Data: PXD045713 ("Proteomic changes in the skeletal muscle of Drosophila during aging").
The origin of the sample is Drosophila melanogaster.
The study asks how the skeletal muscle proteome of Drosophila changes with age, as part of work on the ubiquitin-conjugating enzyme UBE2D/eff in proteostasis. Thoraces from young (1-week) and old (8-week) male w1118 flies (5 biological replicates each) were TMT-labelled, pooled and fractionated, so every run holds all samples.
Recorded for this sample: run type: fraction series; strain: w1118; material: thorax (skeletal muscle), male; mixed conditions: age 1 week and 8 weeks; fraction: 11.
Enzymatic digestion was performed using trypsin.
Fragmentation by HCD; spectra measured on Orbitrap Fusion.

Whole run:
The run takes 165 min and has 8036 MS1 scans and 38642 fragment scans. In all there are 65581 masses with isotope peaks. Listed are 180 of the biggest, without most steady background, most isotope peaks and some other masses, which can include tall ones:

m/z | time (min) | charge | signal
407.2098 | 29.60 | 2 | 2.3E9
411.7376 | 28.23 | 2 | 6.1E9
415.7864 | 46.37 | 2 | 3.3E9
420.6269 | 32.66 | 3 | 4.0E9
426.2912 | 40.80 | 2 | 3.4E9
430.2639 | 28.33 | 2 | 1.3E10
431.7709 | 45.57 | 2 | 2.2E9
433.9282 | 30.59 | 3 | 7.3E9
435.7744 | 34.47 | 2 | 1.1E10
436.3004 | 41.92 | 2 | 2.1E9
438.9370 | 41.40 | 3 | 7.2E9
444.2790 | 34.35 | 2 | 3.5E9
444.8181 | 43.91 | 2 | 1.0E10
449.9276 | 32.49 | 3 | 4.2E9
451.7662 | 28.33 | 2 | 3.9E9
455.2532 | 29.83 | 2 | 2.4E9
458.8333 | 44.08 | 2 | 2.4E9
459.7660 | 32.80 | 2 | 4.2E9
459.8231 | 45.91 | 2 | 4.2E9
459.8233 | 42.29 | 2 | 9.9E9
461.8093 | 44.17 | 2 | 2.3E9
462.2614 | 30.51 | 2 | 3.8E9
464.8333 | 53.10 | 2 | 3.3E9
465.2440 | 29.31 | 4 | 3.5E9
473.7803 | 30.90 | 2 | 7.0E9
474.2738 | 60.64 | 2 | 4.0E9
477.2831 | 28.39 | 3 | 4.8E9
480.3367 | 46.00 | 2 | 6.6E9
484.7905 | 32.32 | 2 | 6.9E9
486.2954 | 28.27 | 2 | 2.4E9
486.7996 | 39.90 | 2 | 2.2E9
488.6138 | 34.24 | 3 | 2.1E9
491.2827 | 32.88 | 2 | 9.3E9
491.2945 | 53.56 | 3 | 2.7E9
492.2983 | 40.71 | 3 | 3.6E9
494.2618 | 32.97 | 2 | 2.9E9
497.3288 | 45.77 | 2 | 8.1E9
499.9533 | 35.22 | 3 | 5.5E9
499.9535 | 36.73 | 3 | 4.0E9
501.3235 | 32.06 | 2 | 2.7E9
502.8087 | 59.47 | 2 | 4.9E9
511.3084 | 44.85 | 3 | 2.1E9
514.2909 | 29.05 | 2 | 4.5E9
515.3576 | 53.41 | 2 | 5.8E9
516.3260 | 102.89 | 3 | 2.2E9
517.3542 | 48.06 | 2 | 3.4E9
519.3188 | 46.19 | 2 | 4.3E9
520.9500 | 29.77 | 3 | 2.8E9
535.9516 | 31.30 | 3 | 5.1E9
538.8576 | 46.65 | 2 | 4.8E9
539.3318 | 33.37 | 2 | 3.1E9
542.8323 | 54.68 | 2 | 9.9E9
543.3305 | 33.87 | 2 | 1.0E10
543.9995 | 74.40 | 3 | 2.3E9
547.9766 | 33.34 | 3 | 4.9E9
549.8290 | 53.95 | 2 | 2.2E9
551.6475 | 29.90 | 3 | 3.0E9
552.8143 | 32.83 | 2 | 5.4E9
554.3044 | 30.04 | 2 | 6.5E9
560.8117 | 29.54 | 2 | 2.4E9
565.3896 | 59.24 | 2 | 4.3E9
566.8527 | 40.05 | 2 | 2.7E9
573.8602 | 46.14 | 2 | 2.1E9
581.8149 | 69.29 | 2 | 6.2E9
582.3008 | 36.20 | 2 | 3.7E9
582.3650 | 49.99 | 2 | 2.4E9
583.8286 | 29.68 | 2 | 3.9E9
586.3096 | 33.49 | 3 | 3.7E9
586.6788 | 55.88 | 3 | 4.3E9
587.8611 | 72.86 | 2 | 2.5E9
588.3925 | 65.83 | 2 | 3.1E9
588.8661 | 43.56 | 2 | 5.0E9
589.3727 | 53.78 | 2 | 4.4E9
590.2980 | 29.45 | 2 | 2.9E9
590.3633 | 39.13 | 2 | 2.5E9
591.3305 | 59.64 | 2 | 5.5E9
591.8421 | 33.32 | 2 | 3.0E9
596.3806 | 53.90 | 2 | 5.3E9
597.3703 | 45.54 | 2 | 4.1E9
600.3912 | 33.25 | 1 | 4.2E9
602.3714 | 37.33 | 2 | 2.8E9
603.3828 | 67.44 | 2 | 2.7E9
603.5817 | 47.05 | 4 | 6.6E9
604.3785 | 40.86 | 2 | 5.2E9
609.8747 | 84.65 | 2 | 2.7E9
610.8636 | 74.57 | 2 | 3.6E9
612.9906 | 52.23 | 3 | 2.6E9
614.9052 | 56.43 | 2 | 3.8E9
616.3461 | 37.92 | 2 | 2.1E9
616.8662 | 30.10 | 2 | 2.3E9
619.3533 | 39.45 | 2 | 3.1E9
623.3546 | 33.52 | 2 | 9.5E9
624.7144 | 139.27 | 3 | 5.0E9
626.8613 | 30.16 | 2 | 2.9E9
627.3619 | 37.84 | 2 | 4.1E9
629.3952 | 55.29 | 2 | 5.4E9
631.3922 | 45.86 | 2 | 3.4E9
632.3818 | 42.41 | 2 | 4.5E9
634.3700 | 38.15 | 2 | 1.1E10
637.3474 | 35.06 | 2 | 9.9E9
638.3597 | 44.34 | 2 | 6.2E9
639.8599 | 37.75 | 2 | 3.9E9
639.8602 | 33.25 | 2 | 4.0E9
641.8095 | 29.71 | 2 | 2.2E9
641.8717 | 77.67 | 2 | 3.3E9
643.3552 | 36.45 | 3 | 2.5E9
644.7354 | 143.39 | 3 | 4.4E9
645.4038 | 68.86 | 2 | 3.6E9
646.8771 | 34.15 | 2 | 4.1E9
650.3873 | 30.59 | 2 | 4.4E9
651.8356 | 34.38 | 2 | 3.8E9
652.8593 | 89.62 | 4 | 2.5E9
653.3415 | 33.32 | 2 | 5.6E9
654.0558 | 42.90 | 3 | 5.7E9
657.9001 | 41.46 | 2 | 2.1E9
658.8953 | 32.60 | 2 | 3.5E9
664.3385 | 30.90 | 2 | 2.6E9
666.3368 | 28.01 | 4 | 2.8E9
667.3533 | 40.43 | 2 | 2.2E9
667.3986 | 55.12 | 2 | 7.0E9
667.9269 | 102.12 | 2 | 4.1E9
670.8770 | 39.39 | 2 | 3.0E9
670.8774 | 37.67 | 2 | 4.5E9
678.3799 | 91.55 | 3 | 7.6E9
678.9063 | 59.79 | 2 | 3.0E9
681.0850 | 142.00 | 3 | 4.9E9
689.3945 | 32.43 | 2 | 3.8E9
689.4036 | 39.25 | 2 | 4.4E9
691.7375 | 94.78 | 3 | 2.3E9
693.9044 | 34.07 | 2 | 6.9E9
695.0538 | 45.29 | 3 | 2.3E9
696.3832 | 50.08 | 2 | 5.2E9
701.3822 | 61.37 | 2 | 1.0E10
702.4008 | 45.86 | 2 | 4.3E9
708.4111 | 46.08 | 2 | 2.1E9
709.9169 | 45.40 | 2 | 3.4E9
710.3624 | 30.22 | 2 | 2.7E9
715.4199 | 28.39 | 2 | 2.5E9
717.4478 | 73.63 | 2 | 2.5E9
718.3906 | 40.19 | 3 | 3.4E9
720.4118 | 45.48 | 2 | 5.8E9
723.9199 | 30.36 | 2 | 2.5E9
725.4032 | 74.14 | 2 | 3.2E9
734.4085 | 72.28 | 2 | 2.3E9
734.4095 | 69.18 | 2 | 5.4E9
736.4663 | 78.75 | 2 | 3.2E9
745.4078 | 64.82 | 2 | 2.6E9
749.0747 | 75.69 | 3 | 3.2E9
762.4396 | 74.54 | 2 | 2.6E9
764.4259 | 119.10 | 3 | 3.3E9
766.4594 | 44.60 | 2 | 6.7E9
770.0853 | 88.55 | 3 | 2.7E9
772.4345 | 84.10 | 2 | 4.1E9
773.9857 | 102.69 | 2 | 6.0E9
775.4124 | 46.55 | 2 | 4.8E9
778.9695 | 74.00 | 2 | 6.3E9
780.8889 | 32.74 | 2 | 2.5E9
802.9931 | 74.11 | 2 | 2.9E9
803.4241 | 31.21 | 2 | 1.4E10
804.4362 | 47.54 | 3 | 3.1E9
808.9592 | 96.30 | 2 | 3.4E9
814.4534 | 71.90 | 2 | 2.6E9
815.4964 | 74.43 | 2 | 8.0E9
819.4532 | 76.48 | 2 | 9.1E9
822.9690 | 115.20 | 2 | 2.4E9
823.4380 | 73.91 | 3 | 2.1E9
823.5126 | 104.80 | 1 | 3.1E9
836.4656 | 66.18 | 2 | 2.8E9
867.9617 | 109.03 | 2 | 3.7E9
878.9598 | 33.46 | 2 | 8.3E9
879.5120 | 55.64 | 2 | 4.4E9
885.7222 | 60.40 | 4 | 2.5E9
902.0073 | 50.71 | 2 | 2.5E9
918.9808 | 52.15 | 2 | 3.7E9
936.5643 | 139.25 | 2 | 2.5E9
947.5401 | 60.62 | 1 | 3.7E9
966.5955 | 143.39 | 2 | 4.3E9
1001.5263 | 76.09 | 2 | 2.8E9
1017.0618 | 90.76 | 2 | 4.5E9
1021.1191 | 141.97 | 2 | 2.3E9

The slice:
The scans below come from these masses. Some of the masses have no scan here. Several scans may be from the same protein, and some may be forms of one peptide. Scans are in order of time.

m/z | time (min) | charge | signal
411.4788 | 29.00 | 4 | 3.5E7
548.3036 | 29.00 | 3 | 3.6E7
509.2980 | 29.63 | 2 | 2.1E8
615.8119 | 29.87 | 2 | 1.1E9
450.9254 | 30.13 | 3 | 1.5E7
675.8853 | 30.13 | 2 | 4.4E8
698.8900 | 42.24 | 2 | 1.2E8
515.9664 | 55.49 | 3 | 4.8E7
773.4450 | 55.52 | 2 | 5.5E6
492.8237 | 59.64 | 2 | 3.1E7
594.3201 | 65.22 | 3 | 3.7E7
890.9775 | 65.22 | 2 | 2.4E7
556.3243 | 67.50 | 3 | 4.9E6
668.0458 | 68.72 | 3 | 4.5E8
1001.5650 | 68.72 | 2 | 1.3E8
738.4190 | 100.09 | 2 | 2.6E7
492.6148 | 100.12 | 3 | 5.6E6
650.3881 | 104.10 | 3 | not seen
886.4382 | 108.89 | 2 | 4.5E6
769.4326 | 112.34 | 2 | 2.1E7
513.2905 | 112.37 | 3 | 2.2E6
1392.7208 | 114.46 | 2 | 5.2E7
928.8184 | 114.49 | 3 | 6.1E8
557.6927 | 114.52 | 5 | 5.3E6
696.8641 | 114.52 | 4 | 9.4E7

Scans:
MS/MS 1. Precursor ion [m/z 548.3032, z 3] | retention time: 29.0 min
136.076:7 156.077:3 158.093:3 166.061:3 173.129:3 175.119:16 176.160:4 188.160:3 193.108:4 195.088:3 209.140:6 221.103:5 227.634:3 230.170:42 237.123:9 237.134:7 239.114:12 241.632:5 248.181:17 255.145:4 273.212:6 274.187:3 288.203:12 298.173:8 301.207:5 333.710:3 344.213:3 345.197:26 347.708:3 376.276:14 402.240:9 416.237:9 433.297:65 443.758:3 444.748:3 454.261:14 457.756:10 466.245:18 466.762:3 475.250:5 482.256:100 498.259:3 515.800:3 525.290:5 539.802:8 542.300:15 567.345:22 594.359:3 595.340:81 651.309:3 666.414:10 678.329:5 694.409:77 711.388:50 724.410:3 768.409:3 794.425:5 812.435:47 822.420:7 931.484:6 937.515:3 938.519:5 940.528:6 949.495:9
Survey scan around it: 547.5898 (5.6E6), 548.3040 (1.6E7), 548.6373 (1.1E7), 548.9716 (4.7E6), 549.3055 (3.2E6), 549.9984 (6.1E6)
Peak identities: y1 (376.276); y2 (433.297); y4 (711.388); y5 (812.435); y6 (949.495); y6++ (475.250); b1 (345.197); b2 (482.256); b2++ (241.632); b3 (595.340); b3++ (298.173); b4 (694.409); b4++ (347.708); b5++ (416.237); b6++ (466.762); y5-H2O (794.425); y6-H2O (931.484); y6-H2O++ (466.245); b6-H2O++ (457.756); a2 (454.261); a3 (567.345); a4 (666.414); p-H2O+++ (542.300); internal VH-CO (209.140); internal HT-H2O (221.103); internal VH (237.134); internal HT (239.114); immonium Y (136.076); intact tag (230.170)
Candidate: (tmt)-DHIVHTYDGK(tmt)
ID confidence: 99%

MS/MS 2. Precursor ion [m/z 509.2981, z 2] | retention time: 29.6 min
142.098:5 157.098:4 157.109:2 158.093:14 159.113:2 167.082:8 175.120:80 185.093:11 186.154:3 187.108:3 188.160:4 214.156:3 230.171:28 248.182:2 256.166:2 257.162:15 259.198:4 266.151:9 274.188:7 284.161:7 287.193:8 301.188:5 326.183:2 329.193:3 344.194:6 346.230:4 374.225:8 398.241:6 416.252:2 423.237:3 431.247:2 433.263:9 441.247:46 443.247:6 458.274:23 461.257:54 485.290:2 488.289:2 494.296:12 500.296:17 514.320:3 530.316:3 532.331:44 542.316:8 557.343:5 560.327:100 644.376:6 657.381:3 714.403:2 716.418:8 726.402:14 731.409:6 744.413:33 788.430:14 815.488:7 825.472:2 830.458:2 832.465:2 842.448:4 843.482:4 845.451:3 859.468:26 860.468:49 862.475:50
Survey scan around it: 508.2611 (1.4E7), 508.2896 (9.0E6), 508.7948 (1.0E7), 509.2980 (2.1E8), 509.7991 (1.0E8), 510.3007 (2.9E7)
Peak identities: y1 (175.120); y2 (274.188); y4 (458.274); y5 (557.343); y6 (644.376); y7 (731.409); b1 (287.193); b2 (374.225); b3 (461.257); b4 (560.327); b5 (657.381); b6 (744.413); b7 (843.482); y1-H2O (157.109); y1-NH3 (158.093); y2-NH3 (257.162); y3-NH3 (344.194); y4-NH3 (441.247); b3-H2O (443.247); b4-H2O (542.316); b6-H2O (726.402); b7-H2O (825.472); a1 (259.198); a2 (346.230); a3 (433.263); a4 (532.331); a6 (716.418); a7 (815.488); p-H2O++ (500.296); internal PS-CO (157.098); internal SV-CO (159.113); internal PS-H2O (167.082); internal PS (185.093); internal SV (187.108); internal SVP-H2O (266.151); internal SVP (284.161); intact tag (230.171)
Candidate: (tmt)-GSSVPSVR
ID confidence: 99%

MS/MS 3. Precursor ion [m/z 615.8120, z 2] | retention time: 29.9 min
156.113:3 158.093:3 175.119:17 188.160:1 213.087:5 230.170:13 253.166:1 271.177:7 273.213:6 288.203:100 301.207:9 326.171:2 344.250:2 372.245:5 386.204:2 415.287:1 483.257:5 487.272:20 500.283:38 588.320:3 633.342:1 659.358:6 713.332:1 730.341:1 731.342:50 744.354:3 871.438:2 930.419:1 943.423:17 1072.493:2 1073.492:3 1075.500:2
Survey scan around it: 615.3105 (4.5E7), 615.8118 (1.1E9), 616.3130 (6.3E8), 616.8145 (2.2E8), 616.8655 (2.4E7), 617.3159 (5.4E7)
Peak identities: y1 (175.119); y2 (288.203); y4 (500.283); y6 (744.354); y8 (930.419); b1 (301.207); b2 (372.245); b3 (487.272); b5 (731.342); b7 (943.423); y1-NH3 (158.093); y2-NH3 (271.177); y3-NH3 (386.204); y4-NH3 (483.257); b5-H2O (713.332); a1 (273.213); a2 (344.250); internal DP (213.087); internal PDL (326.171); intact tag (230.170)
Candidate: (tmt)-AADEDPDLR
ID confidence: 99%

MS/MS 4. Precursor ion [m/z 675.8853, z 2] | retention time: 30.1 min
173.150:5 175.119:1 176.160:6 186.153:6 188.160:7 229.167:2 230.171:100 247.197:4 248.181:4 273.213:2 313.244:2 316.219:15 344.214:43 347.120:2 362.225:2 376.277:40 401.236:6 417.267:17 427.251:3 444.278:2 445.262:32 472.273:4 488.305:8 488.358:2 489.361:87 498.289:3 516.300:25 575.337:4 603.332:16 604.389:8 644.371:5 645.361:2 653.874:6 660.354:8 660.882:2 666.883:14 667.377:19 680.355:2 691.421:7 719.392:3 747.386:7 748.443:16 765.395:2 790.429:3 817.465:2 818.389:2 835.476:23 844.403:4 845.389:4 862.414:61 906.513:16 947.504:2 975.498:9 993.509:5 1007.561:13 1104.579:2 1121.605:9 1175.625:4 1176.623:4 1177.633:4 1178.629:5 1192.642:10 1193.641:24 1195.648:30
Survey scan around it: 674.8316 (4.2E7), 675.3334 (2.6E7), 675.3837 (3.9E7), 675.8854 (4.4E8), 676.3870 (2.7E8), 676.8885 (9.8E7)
Peak identities: y1 (376.277); y2 (489.361); y3 (604.389); y4 (691.421); y5 (748.443); y6 (835.476); y7 (906.513); y8 (1007.561); b1 (344.214); b2 (445.262); b3 (516.300); b4 (603.332); b5 (660.354); b6 (747.386); b7 (862.414); b8 (975.498); y6-H2O (817.465); b2-H2O (427.251); b3-H2O (498.289); b7-H2O (844.403); b7-NH3 (845.389); a1 (316.219); a2 (417.267); a3 (488.305); a4 (575.337); a6 (719.392); a8 (947.504); p-H2O++ (666.883); p-NH3++ (667.377); internal SGSD (347.120); intact tag (230.171)
Candidate: (tmt)-NTASGSDLK(tmt)
ID confidence: 99%

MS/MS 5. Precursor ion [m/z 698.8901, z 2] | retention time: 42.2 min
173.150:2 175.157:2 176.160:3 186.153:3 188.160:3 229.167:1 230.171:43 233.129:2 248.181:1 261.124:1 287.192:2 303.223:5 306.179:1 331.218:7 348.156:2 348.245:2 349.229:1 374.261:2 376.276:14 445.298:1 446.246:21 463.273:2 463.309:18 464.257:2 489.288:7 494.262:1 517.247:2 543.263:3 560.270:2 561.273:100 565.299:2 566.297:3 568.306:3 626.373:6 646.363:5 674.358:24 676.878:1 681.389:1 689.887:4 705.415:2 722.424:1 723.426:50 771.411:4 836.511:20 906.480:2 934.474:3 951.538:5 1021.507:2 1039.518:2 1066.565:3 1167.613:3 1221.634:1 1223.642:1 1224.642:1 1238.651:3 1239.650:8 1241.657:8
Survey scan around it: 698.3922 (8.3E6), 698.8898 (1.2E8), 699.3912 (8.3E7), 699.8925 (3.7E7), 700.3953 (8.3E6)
Peak identities: y1 (376.276); y2 (463.309); y3 (626.373); y4 (723.426); y5 (836.511); y6 (951.538); y7 (1066.565); b1 (331.218); b2 (446.246); b3 (561.273); b4 (674.358); b5 (771.411); b6 (934.474); b7 (1021.507); y2-H2O (445.298); y4-H2O (705.415); b3-H2O (543.263); a1 (303.223); a4 (646.363); a6 (906.480); p-H2O++ (689.887); internal PY-CO (233.129); internal PY (261.124); internal PYS (348.156); intact tag (230.171)
Candidate: (tmt)-TDDLPYSK(tmt)
ID confidence: 99%

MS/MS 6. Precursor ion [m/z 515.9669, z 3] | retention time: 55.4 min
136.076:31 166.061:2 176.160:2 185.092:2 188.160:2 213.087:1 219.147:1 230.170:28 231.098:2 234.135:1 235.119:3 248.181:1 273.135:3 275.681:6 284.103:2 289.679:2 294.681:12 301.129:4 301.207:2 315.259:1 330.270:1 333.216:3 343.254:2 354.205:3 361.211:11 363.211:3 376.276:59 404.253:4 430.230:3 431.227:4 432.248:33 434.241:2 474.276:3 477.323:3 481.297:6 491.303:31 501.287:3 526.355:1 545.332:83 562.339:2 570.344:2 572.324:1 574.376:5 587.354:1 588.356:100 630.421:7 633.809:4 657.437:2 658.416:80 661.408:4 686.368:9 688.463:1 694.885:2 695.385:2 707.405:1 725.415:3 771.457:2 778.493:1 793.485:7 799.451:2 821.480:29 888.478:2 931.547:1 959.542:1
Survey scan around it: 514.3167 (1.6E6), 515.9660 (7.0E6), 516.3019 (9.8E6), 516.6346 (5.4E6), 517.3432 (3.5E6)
Peak identities: y1 (376.276); y2 (491.303); y3 (588.356); y3++ (294.681); y4 (725.415); y4++ (363.211); y5 (888.478); y6++ (501.287); b1 (361.211); b2 (432.248); b3 (545.332); b4 (658.416); b5 (821.480); y2-NH3 (474.276); y3-H2O (570.344); y4-H2O (707.405); y4-H2O++ (354.205); a1 (333.216); a2 (404.253); a4 (630.421); a5 (793.485); internal PD-CO (185.092); internal PD (213.087); internal HP (235.119); internal YH-CO (273.135); internal YH (301.129); immonium Y (136.076); intact tag (230.170)
Candidate: (tmt)-MALIYHPDK(tmt)
ID confidence: 99%

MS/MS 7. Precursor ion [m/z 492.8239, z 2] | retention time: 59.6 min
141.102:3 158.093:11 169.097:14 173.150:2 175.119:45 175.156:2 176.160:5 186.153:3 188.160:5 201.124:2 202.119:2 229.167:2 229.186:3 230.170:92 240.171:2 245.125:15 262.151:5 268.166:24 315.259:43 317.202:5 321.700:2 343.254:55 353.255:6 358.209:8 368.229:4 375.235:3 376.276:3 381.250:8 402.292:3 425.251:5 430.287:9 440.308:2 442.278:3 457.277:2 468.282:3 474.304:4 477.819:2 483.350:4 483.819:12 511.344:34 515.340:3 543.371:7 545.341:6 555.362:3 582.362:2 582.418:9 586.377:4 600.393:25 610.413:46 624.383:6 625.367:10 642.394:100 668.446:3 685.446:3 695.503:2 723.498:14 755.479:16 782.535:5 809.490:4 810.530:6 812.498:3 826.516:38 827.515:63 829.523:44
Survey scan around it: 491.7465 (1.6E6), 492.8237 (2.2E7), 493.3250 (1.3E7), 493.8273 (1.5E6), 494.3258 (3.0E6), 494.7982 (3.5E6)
Peak identities: y1 (175.119); y2 (262.151); y3 (375.235); y4 (474.304); y5 (545.341); y6 (642.394); y6++ (321.700); b1 (343.254); b2 (440.308); b3 (511.344); b4 (610.413); b5 (723.498); b6 (810.530); y1-NH3 (158.093); y2-NH3 (245.125); y3-NH3 (358.209); y4-NH3 (457.277); y6-H2O (624.383); y6-NH3 (625.367); a1 (315.259); a3 (483.350); a4 (582.418); a5 (695.503); a6 (782.535); p-H2O++ (483.819); internal PA-CO (141.102); internal PA (169.097); internal LS (201.124); internal PAV (268.166); internal PAVL (381.250); internal PAVLS (468.282); intact tag (230.170)
Candidate: (tmt)-LPAVLSR
ID confidence: 99%

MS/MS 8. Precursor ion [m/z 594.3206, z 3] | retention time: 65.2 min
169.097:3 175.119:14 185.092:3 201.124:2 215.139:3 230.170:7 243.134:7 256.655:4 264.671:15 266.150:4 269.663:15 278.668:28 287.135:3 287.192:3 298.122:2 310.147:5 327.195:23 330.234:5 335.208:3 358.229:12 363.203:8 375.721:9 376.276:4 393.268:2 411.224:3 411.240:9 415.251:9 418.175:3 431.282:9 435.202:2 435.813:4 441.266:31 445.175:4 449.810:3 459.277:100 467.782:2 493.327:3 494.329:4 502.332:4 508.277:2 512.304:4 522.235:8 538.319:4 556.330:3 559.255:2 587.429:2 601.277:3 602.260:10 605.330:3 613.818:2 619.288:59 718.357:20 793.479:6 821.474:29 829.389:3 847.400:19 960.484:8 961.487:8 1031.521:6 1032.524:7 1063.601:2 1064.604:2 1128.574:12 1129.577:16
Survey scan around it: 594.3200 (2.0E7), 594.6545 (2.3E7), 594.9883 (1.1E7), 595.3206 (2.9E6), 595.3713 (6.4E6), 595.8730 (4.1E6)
Peak identities: y1 (175.119); y3 (435.202); y4 (522.235); y5 (619.288); y5++ (310.147); y6 (718.357); y7 (847.400); y8 (960.484); y9 (1031.521); y10 (1128.574); b1 (287.192); b2 (358.229); b3 (459.277); b4 (556.330); b7 (821.474); b9 (1063.601); y2-NH3 (287.135); y3-NH3 (418.175); y5-H2O (601.277); y5-NH3 (602.260); y7-H2O (829.389); b3-H2O (441.266); b4-H2O (538.319); a2 (330.234); a3 (431.282); a7 (793.479); internal PA (169.097); internal PS (185.092); internal IE-CO (215.139); internal IE (243.134); internal PPA (266.150); internal PPPA (363.203); internal PAIE (411.224); internal PSME (445.175); internal PPAIE (508.277); internal PPPAIE (605.330); intact tag (230.170); y8 iso1 (961.487); y9 iso1 (1032.524); b9 iso1 (1064.604); y10 iso1 (1129.577)
Candidate: (tmt)-GATPPPAIEVPSMER
ID confidence: 99%

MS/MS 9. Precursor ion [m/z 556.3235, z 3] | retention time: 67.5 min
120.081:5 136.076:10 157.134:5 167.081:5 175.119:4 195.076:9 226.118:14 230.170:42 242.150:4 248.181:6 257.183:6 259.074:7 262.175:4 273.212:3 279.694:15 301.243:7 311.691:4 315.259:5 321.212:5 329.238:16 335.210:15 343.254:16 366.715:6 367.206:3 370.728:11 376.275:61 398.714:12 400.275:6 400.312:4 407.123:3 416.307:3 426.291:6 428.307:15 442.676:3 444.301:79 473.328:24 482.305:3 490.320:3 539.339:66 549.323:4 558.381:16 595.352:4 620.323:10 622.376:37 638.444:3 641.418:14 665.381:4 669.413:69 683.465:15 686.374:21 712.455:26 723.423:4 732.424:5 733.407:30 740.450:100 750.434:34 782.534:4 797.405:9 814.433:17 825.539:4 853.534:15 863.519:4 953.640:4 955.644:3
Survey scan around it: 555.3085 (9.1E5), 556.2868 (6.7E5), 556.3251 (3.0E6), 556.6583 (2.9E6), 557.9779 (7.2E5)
Peak identities: y1 (376.275); y2 (539.339); y3 (686.374); y4 (814.433); b1 (343.254); b2 (444.301); b4 (669.413); b5 (740.450); b6 (853.534); y3-CH4SO (622.376); y4-CH4SO (750.434); y4-NH3 (797.405); y5-CH4SO (863.519); b2-H2O (426.291); b5-NH3 (723.423); a1 (315.259); a2 (416.307); a4 (641.418); a5 (712.455); a6 (825.539); internal PQ (226.118); internal IQ (242.150); immonium Y (136.076); intact tag (230.170)
Candidate: (tmt)-LTPQAIQM(ox)YK(tmt)
ID confidence: 99%

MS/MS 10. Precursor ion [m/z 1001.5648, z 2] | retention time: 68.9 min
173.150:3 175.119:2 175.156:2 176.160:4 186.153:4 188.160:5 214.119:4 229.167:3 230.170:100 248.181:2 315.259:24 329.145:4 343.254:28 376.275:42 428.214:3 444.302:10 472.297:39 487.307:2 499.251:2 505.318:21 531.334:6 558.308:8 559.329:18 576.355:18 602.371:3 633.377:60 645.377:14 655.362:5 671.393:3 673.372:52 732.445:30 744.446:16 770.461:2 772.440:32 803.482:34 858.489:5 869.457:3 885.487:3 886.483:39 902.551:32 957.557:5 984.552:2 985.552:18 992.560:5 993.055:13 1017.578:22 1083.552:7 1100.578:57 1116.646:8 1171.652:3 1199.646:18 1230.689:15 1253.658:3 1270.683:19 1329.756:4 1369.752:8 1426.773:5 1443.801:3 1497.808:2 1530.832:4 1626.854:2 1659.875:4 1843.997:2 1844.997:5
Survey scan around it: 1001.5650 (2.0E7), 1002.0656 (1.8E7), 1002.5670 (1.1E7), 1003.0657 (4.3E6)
Peak identities: y1 (376.275); y2 (505.318); y3 (576.355); y4 (633.377); y5 (732.445); y6 (803.482); y7 (902.551); y8 (1017.578); y9 (1116.646); y10 (1230.689); y11 (1329.756); y12 (1443.801); y13 (1530.832); y14 (1659.875); b1 (343.254); b2 (472.297); b3 (559.329); b4 (673.372); b5 (772.440); b6 (886.483); b7 (985.552); b8 (1100.578); b9 (1199.646); b10 (1270.683); b11 (1369.752); b12 (1426.773); b13 (1497.808); b14 (1626.854); y2-H2O (487.307); b4-H2O (655.362); b6-NH3 (869.457); b8-NH3 (1083.552); b10-NH3 (1253.658); a1 (315.259); a2 (444.302); a3 (531.334); a4 (645.377); a5 (744.446); a6 (858.489); a7 (957.557); a9 (1171.652); p-H2O++ (992.560); p-NH3++ (993.055); internal NV (214.119); internal NVD (329.145); internal VNVD (428.214); intact tag (230.170)
Candidate: (tmt)-IESNVNVDVAVGAEK(tmt)
ID confidence: 99%

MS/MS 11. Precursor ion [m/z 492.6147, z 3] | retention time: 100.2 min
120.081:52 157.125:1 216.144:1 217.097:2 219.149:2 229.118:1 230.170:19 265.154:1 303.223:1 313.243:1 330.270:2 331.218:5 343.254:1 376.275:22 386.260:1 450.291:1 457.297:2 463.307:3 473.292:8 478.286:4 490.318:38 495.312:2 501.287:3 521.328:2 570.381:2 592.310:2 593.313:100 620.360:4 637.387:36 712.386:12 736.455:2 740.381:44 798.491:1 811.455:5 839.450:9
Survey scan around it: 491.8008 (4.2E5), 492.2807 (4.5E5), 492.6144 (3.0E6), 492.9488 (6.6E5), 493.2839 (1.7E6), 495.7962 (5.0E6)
Peak identities: y1 (376.275); y2 (490.318); y3 (637.387); y4 (736.455); b1 (331.218); b2 (478.286); b3 (593.313); b4 (740.381); b5 (839.450); y2-NH3 (473.292); y3-NH3 (620.360); a1 (303.223); a2 (450.291); a4 (712.386); a5 (811.455); immonium F (120.081); intact tag (230.170)
Candidate: (tmt)-TFDFVFNK(tmt)
ID confidence: 99%

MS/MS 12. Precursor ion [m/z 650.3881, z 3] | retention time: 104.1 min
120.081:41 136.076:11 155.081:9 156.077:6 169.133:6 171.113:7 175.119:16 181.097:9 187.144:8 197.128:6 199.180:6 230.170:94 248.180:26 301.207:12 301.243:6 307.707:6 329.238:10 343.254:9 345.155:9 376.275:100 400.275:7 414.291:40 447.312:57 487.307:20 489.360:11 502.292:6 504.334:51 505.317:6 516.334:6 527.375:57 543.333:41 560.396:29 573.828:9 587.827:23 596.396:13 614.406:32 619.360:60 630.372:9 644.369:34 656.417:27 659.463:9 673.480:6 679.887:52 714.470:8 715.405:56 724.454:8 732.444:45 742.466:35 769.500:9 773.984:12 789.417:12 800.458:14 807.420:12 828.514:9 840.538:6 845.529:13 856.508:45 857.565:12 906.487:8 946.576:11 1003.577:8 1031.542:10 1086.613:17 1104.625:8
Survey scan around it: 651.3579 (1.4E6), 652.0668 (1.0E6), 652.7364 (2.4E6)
Peak identities: y1 (376.275); y2 (504.334); y3 (619.360); y4 (732.444); y5 (845.529); y6 (946.576); b1 (301.207); b2 (414.291); b3 (527.375); b4 (614.406); b5 (742.466); b6 (856.508); b7 (1003.577); b8 (1104.625); y2-NH3 (487.307); b4-H2O (596.396); b5-H2O (724.454); b8-H2O (1086.613); a5 (714.470); a6 (828.514); immonium F (120.081); intact tag (230.170)
Candidate: (tmt)-ALISQNFTILDQK(tmt)
ID confidence: 99%

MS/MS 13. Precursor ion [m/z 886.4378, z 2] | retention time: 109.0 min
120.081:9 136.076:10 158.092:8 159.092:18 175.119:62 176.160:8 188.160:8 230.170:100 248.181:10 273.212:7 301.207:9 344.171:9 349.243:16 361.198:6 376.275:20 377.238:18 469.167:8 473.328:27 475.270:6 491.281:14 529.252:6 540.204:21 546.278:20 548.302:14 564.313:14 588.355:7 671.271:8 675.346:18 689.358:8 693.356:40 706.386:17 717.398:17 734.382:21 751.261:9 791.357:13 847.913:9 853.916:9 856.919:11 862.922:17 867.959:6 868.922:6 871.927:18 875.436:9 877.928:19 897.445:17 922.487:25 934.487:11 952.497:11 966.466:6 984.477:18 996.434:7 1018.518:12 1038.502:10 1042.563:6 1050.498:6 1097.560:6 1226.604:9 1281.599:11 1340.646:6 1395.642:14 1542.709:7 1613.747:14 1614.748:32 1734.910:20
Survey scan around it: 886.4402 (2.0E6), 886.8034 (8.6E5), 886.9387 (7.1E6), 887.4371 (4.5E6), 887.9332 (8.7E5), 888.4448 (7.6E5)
Peak identities: y1 (175.119); y2 (361.198); y4 (546.278); y7 (875.436); y8 (1038.502); y10 (1281.599); y11 (1395.642); b1 (377.238); b2 (491.281); b3 (548.302); b4 (734.382); b5 (897.445); b6 (984.477); b7 (1097.560); b8 (1226.604); b9 (1340.646); y1-NH3 (158.092); y2-NH3 (344.171); y4-NH3 (529.252); b6-H2O (966.466); a1 (349.243); a4 (706.386); p-NH3++ (877.928); immonium F (120.081); immonium Y (136.076); immonium W (159.092); intact tag (230.170)
Candidate: (tmt)-FNGWYSLENAWR
ID confidence: 99%

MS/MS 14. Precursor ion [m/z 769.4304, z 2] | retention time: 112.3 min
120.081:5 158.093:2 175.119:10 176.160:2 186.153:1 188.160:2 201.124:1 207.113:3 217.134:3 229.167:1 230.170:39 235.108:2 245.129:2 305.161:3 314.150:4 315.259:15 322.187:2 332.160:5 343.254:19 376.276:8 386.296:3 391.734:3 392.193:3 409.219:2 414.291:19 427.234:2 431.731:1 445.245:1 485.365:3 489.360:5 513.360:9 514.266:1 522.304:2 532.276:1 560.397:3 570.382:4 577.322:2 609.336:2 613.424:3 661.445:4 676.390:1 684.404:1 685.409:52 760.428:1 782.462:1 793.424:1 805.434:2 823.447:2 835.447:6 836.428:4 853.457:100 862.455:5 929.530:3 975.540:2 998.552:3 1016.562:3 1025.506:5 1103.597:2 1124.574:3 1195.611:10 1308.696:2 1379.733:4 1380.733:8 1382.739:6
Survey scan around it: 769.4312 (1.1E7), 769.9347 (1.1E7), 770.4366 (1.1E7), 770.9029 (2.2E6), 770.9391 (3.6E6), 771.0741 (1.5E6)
Peak identities: y1 (175.119); y2 (322.187); y3 (409.219); y4 (522.304); y5 (609.336); y7 (853.457); y7++ (427.234); y9 (1025.506); y10 (1124.574); y11 (1195.611); b1 (343.254); b2 (414.291); b3 (513.360); b4 (570.382); b5 (685.409); b6 (782.462); b7 (929.530); b8 (1016.562); y1-NH3 (158.093); y2-NH3 (305.161); y3-NH3 (392.193); y7-H2O (835.447); y7-NH3 (836.428); b8-H2O (998.552); a1 (315.259); a2 (386.296); a3 (485.365); p-H2O++ (760.428); internal SL (201.124); internal FS-CO (207.113); internal PF-CO (217.134); internal FS (235.108); internal PF (245.129); internal PFS-H2O (314.150); internal PFS (332.160); internal PFSL (445.245); internal PFSLS (532.276); immonium F (120.081); intact tag (230.170)
Candidate: (tmt)-IAVGDPFSLSFR
ID confidence: 99%

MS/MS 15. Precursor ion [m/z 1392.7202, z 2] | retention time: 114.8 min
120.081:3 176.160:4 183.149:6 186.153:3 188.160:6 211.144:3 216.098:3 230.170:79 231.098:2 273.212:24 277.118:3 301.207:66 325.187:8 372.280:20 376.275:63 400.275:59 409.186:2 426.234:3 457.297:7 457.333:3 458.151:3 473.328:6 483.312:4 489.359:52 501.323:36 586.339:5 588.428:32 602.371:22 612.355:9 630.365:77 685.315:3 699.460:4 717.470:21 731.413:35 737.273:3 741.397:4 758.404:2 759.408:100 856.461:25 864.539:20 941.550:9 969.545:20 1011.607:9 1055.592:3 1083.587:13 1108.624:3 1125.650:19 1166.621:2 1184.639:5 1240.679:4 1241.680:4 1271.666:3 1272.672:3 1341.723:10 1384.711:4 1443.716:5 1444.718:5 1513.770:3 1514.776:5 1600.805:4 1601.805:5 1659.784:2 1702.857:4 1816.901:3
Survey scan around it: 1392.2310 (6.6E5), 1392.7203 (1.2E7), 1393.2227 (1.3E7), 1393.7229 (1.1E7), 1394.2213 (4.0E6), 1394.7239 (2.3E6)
Peak identities: y1 (376.275); y2 (489.359); y3 (588.428); y4 (717.470); y5 (864.539); y6 (1011.607); y7 (1125.650); y8 (1240.679); y9 (1341.723); y11 (1513.770); y12 (1600.805); b1 (301.207); b2 (400.275); b3 (501.323); b4 (630.365); b5 (759.408); b6 (856.461); b7 (969.545); b8 (1083.587); b9 (1184.639); b10 (1271.666); b12 (1443.716); b14 (1659.784); y4-H2O (699.460); y7-NH3 (1108.624); b3-H2O (483.312); b4-H2O (612.355); b5-H2O (741.397); b9-H2O (1166.621); a1 (273.212); a2 (372.280); a3 (473.328); a4 (602.371); a5 (731.413); a7 (941.550); a8 (1055.592); internal PI-CO (183.149); internal PI (211.144); internal NT (216.098); internal TE (231.098); internal FE (277.118); internal PIN (325.187); internal NFF (409.186); internal PINT (426.234); immonium F (120.081); intact tag (230.170); y8 iso1 (1241.680); b10 iso1 (1272.672); b12 iso1 (1444.718); y11 iso1 (1514.776); y12 iso1 (1601.805)
Candidate: (tmt)-AVTEEPINTSGDTDNFFEVLK(tmt)
ID confidence: 99%

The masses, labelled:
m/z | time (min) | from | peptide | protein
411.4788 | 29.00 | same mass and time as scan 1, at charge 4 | (tmt)-DHIVHTYDGK(tmt) | Strn-Mlck
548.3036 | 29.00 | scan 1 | (tmt)-DHIVHTYDGK(tmt) | Strn-Mlck
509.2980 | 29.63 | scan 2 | (tmt)-GSSVPSVR | Strn-Mlck
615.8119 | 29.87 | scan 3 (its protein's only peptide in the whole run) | (tmt)-AADEDPDLR | alphaSnap (rests on one peptide)
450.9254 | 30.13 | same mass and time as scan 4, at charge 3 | (tmt)-NTASGSDLK(tmt) | Strn-Mlck
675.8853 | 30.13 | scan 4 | (tmt)-NTASGSDLK(tmt) | Strn-Mlck
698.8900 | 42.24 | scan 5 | (tmt)-TDDLPYSK(tmt) | Strn-Mlck
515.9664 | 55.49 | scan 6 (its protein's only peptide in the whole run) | (tmt)-MALIYHPDK(tmt) | J domain-containing protein (Q8I079) (rests on one peptide)
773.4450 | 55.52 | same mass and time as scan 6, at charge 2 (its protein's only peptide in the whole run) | (tmt)-MALIYHPDK(tmt) | J domain-containing protein (Q8I079) (rests on one peptide)
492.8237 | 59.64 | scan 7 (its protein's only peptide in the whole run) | (tmt)-LPAVLSR | pHCl-1 (rests on one peptide)
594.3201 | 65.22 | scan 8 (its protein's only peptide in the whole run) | (tmt)-GATPPPAIEVPSMER | 5'-deoxynucleotidase HDDC2 (Q8IGQ9) (rests on one peptide)
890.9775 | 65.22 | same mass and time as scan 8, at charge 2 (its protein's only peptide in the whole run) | (tmt)-GATPPPAIEVPSMER | 5'-deoxynucleotidase HDDC2 (Q8IGQ9) (rests on one peptide)
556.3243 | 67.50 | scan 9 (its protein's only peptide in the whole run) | (tmt)-LTPQAIQM(ox)YK(tmt) | eIF3h (rests on one peptide)
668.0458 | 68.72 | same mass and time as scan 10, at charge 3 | (tmt)-IESNVNVDVAVGAEK(tmt) | Strn-Mlck
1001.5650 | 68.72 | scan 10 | (tmt)-IESNVNVDVAVGAEK(tmt) | Strn-Mlck
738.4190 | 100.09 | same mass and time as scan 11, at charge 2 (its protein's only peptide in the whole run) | (tmt)-TFDFVFNK(tmt) | Aminopeptidase (Q8MRN5) (rests on one peptide)
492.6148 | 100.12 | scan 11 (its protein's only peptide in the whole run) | (tmt)-TFDFVFNK(tmt) | Aminopeptidase (Q8MRN5) (rests on one peptide)
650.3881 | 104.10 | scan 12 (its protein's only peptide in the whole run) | (tmt)-ALISQNFTILDQK(tmt) | Nucleoside diphosphate kinase (Q29QG0) (rests on one peptide)
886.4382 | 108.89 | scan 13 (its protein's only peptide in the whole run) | (tmt)-FNGWYSLENAWR | Ppt2 (rests on one peptide)
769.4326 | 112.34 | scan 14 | (tmt)-IAVGDPFSLSFR | Strn-Mlck
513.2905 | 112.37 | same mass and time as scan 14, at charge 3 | (tmt)-IAVGDPFSLSFR | Strn-Mlck
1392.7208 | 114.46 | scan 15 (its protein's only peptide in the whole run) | (tmt)-AVTEEPINTSGDTDNFFEVLK(tmt) | Chd64 (rests on one peptide)
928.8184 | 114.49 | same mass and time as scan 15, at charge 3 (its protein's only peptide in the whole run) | (tmt)-AVTEEPINTSGDTDNFFEVLK(tmt) | Chd64 (rests on one peptide)
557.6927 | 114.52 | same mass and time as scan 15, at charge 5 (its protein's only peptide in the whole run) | (tmt)-AVTEEPINTSGDTDNFFEVLK(tmt) | Chd64 (rests on one peptide)
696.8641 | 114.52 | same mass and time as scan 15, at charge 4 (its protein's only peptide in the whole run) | (tmt)-AVTEEPINTSGDTDNFFEVLK(tmt) | Chd64 (rests on one peptide)

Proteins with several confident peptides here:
- Scans 1, 2, 4, 5, 10 and 14: 6 peptides of Stretchin-Mlck, isoform U (Strn-Mlck, A0A0B4KG35). These scans cover residues 3308-3317, 5310-5318, 6078-6092, 6109-6120, 6653-6660 and 7077-7084 of its 8255 residues.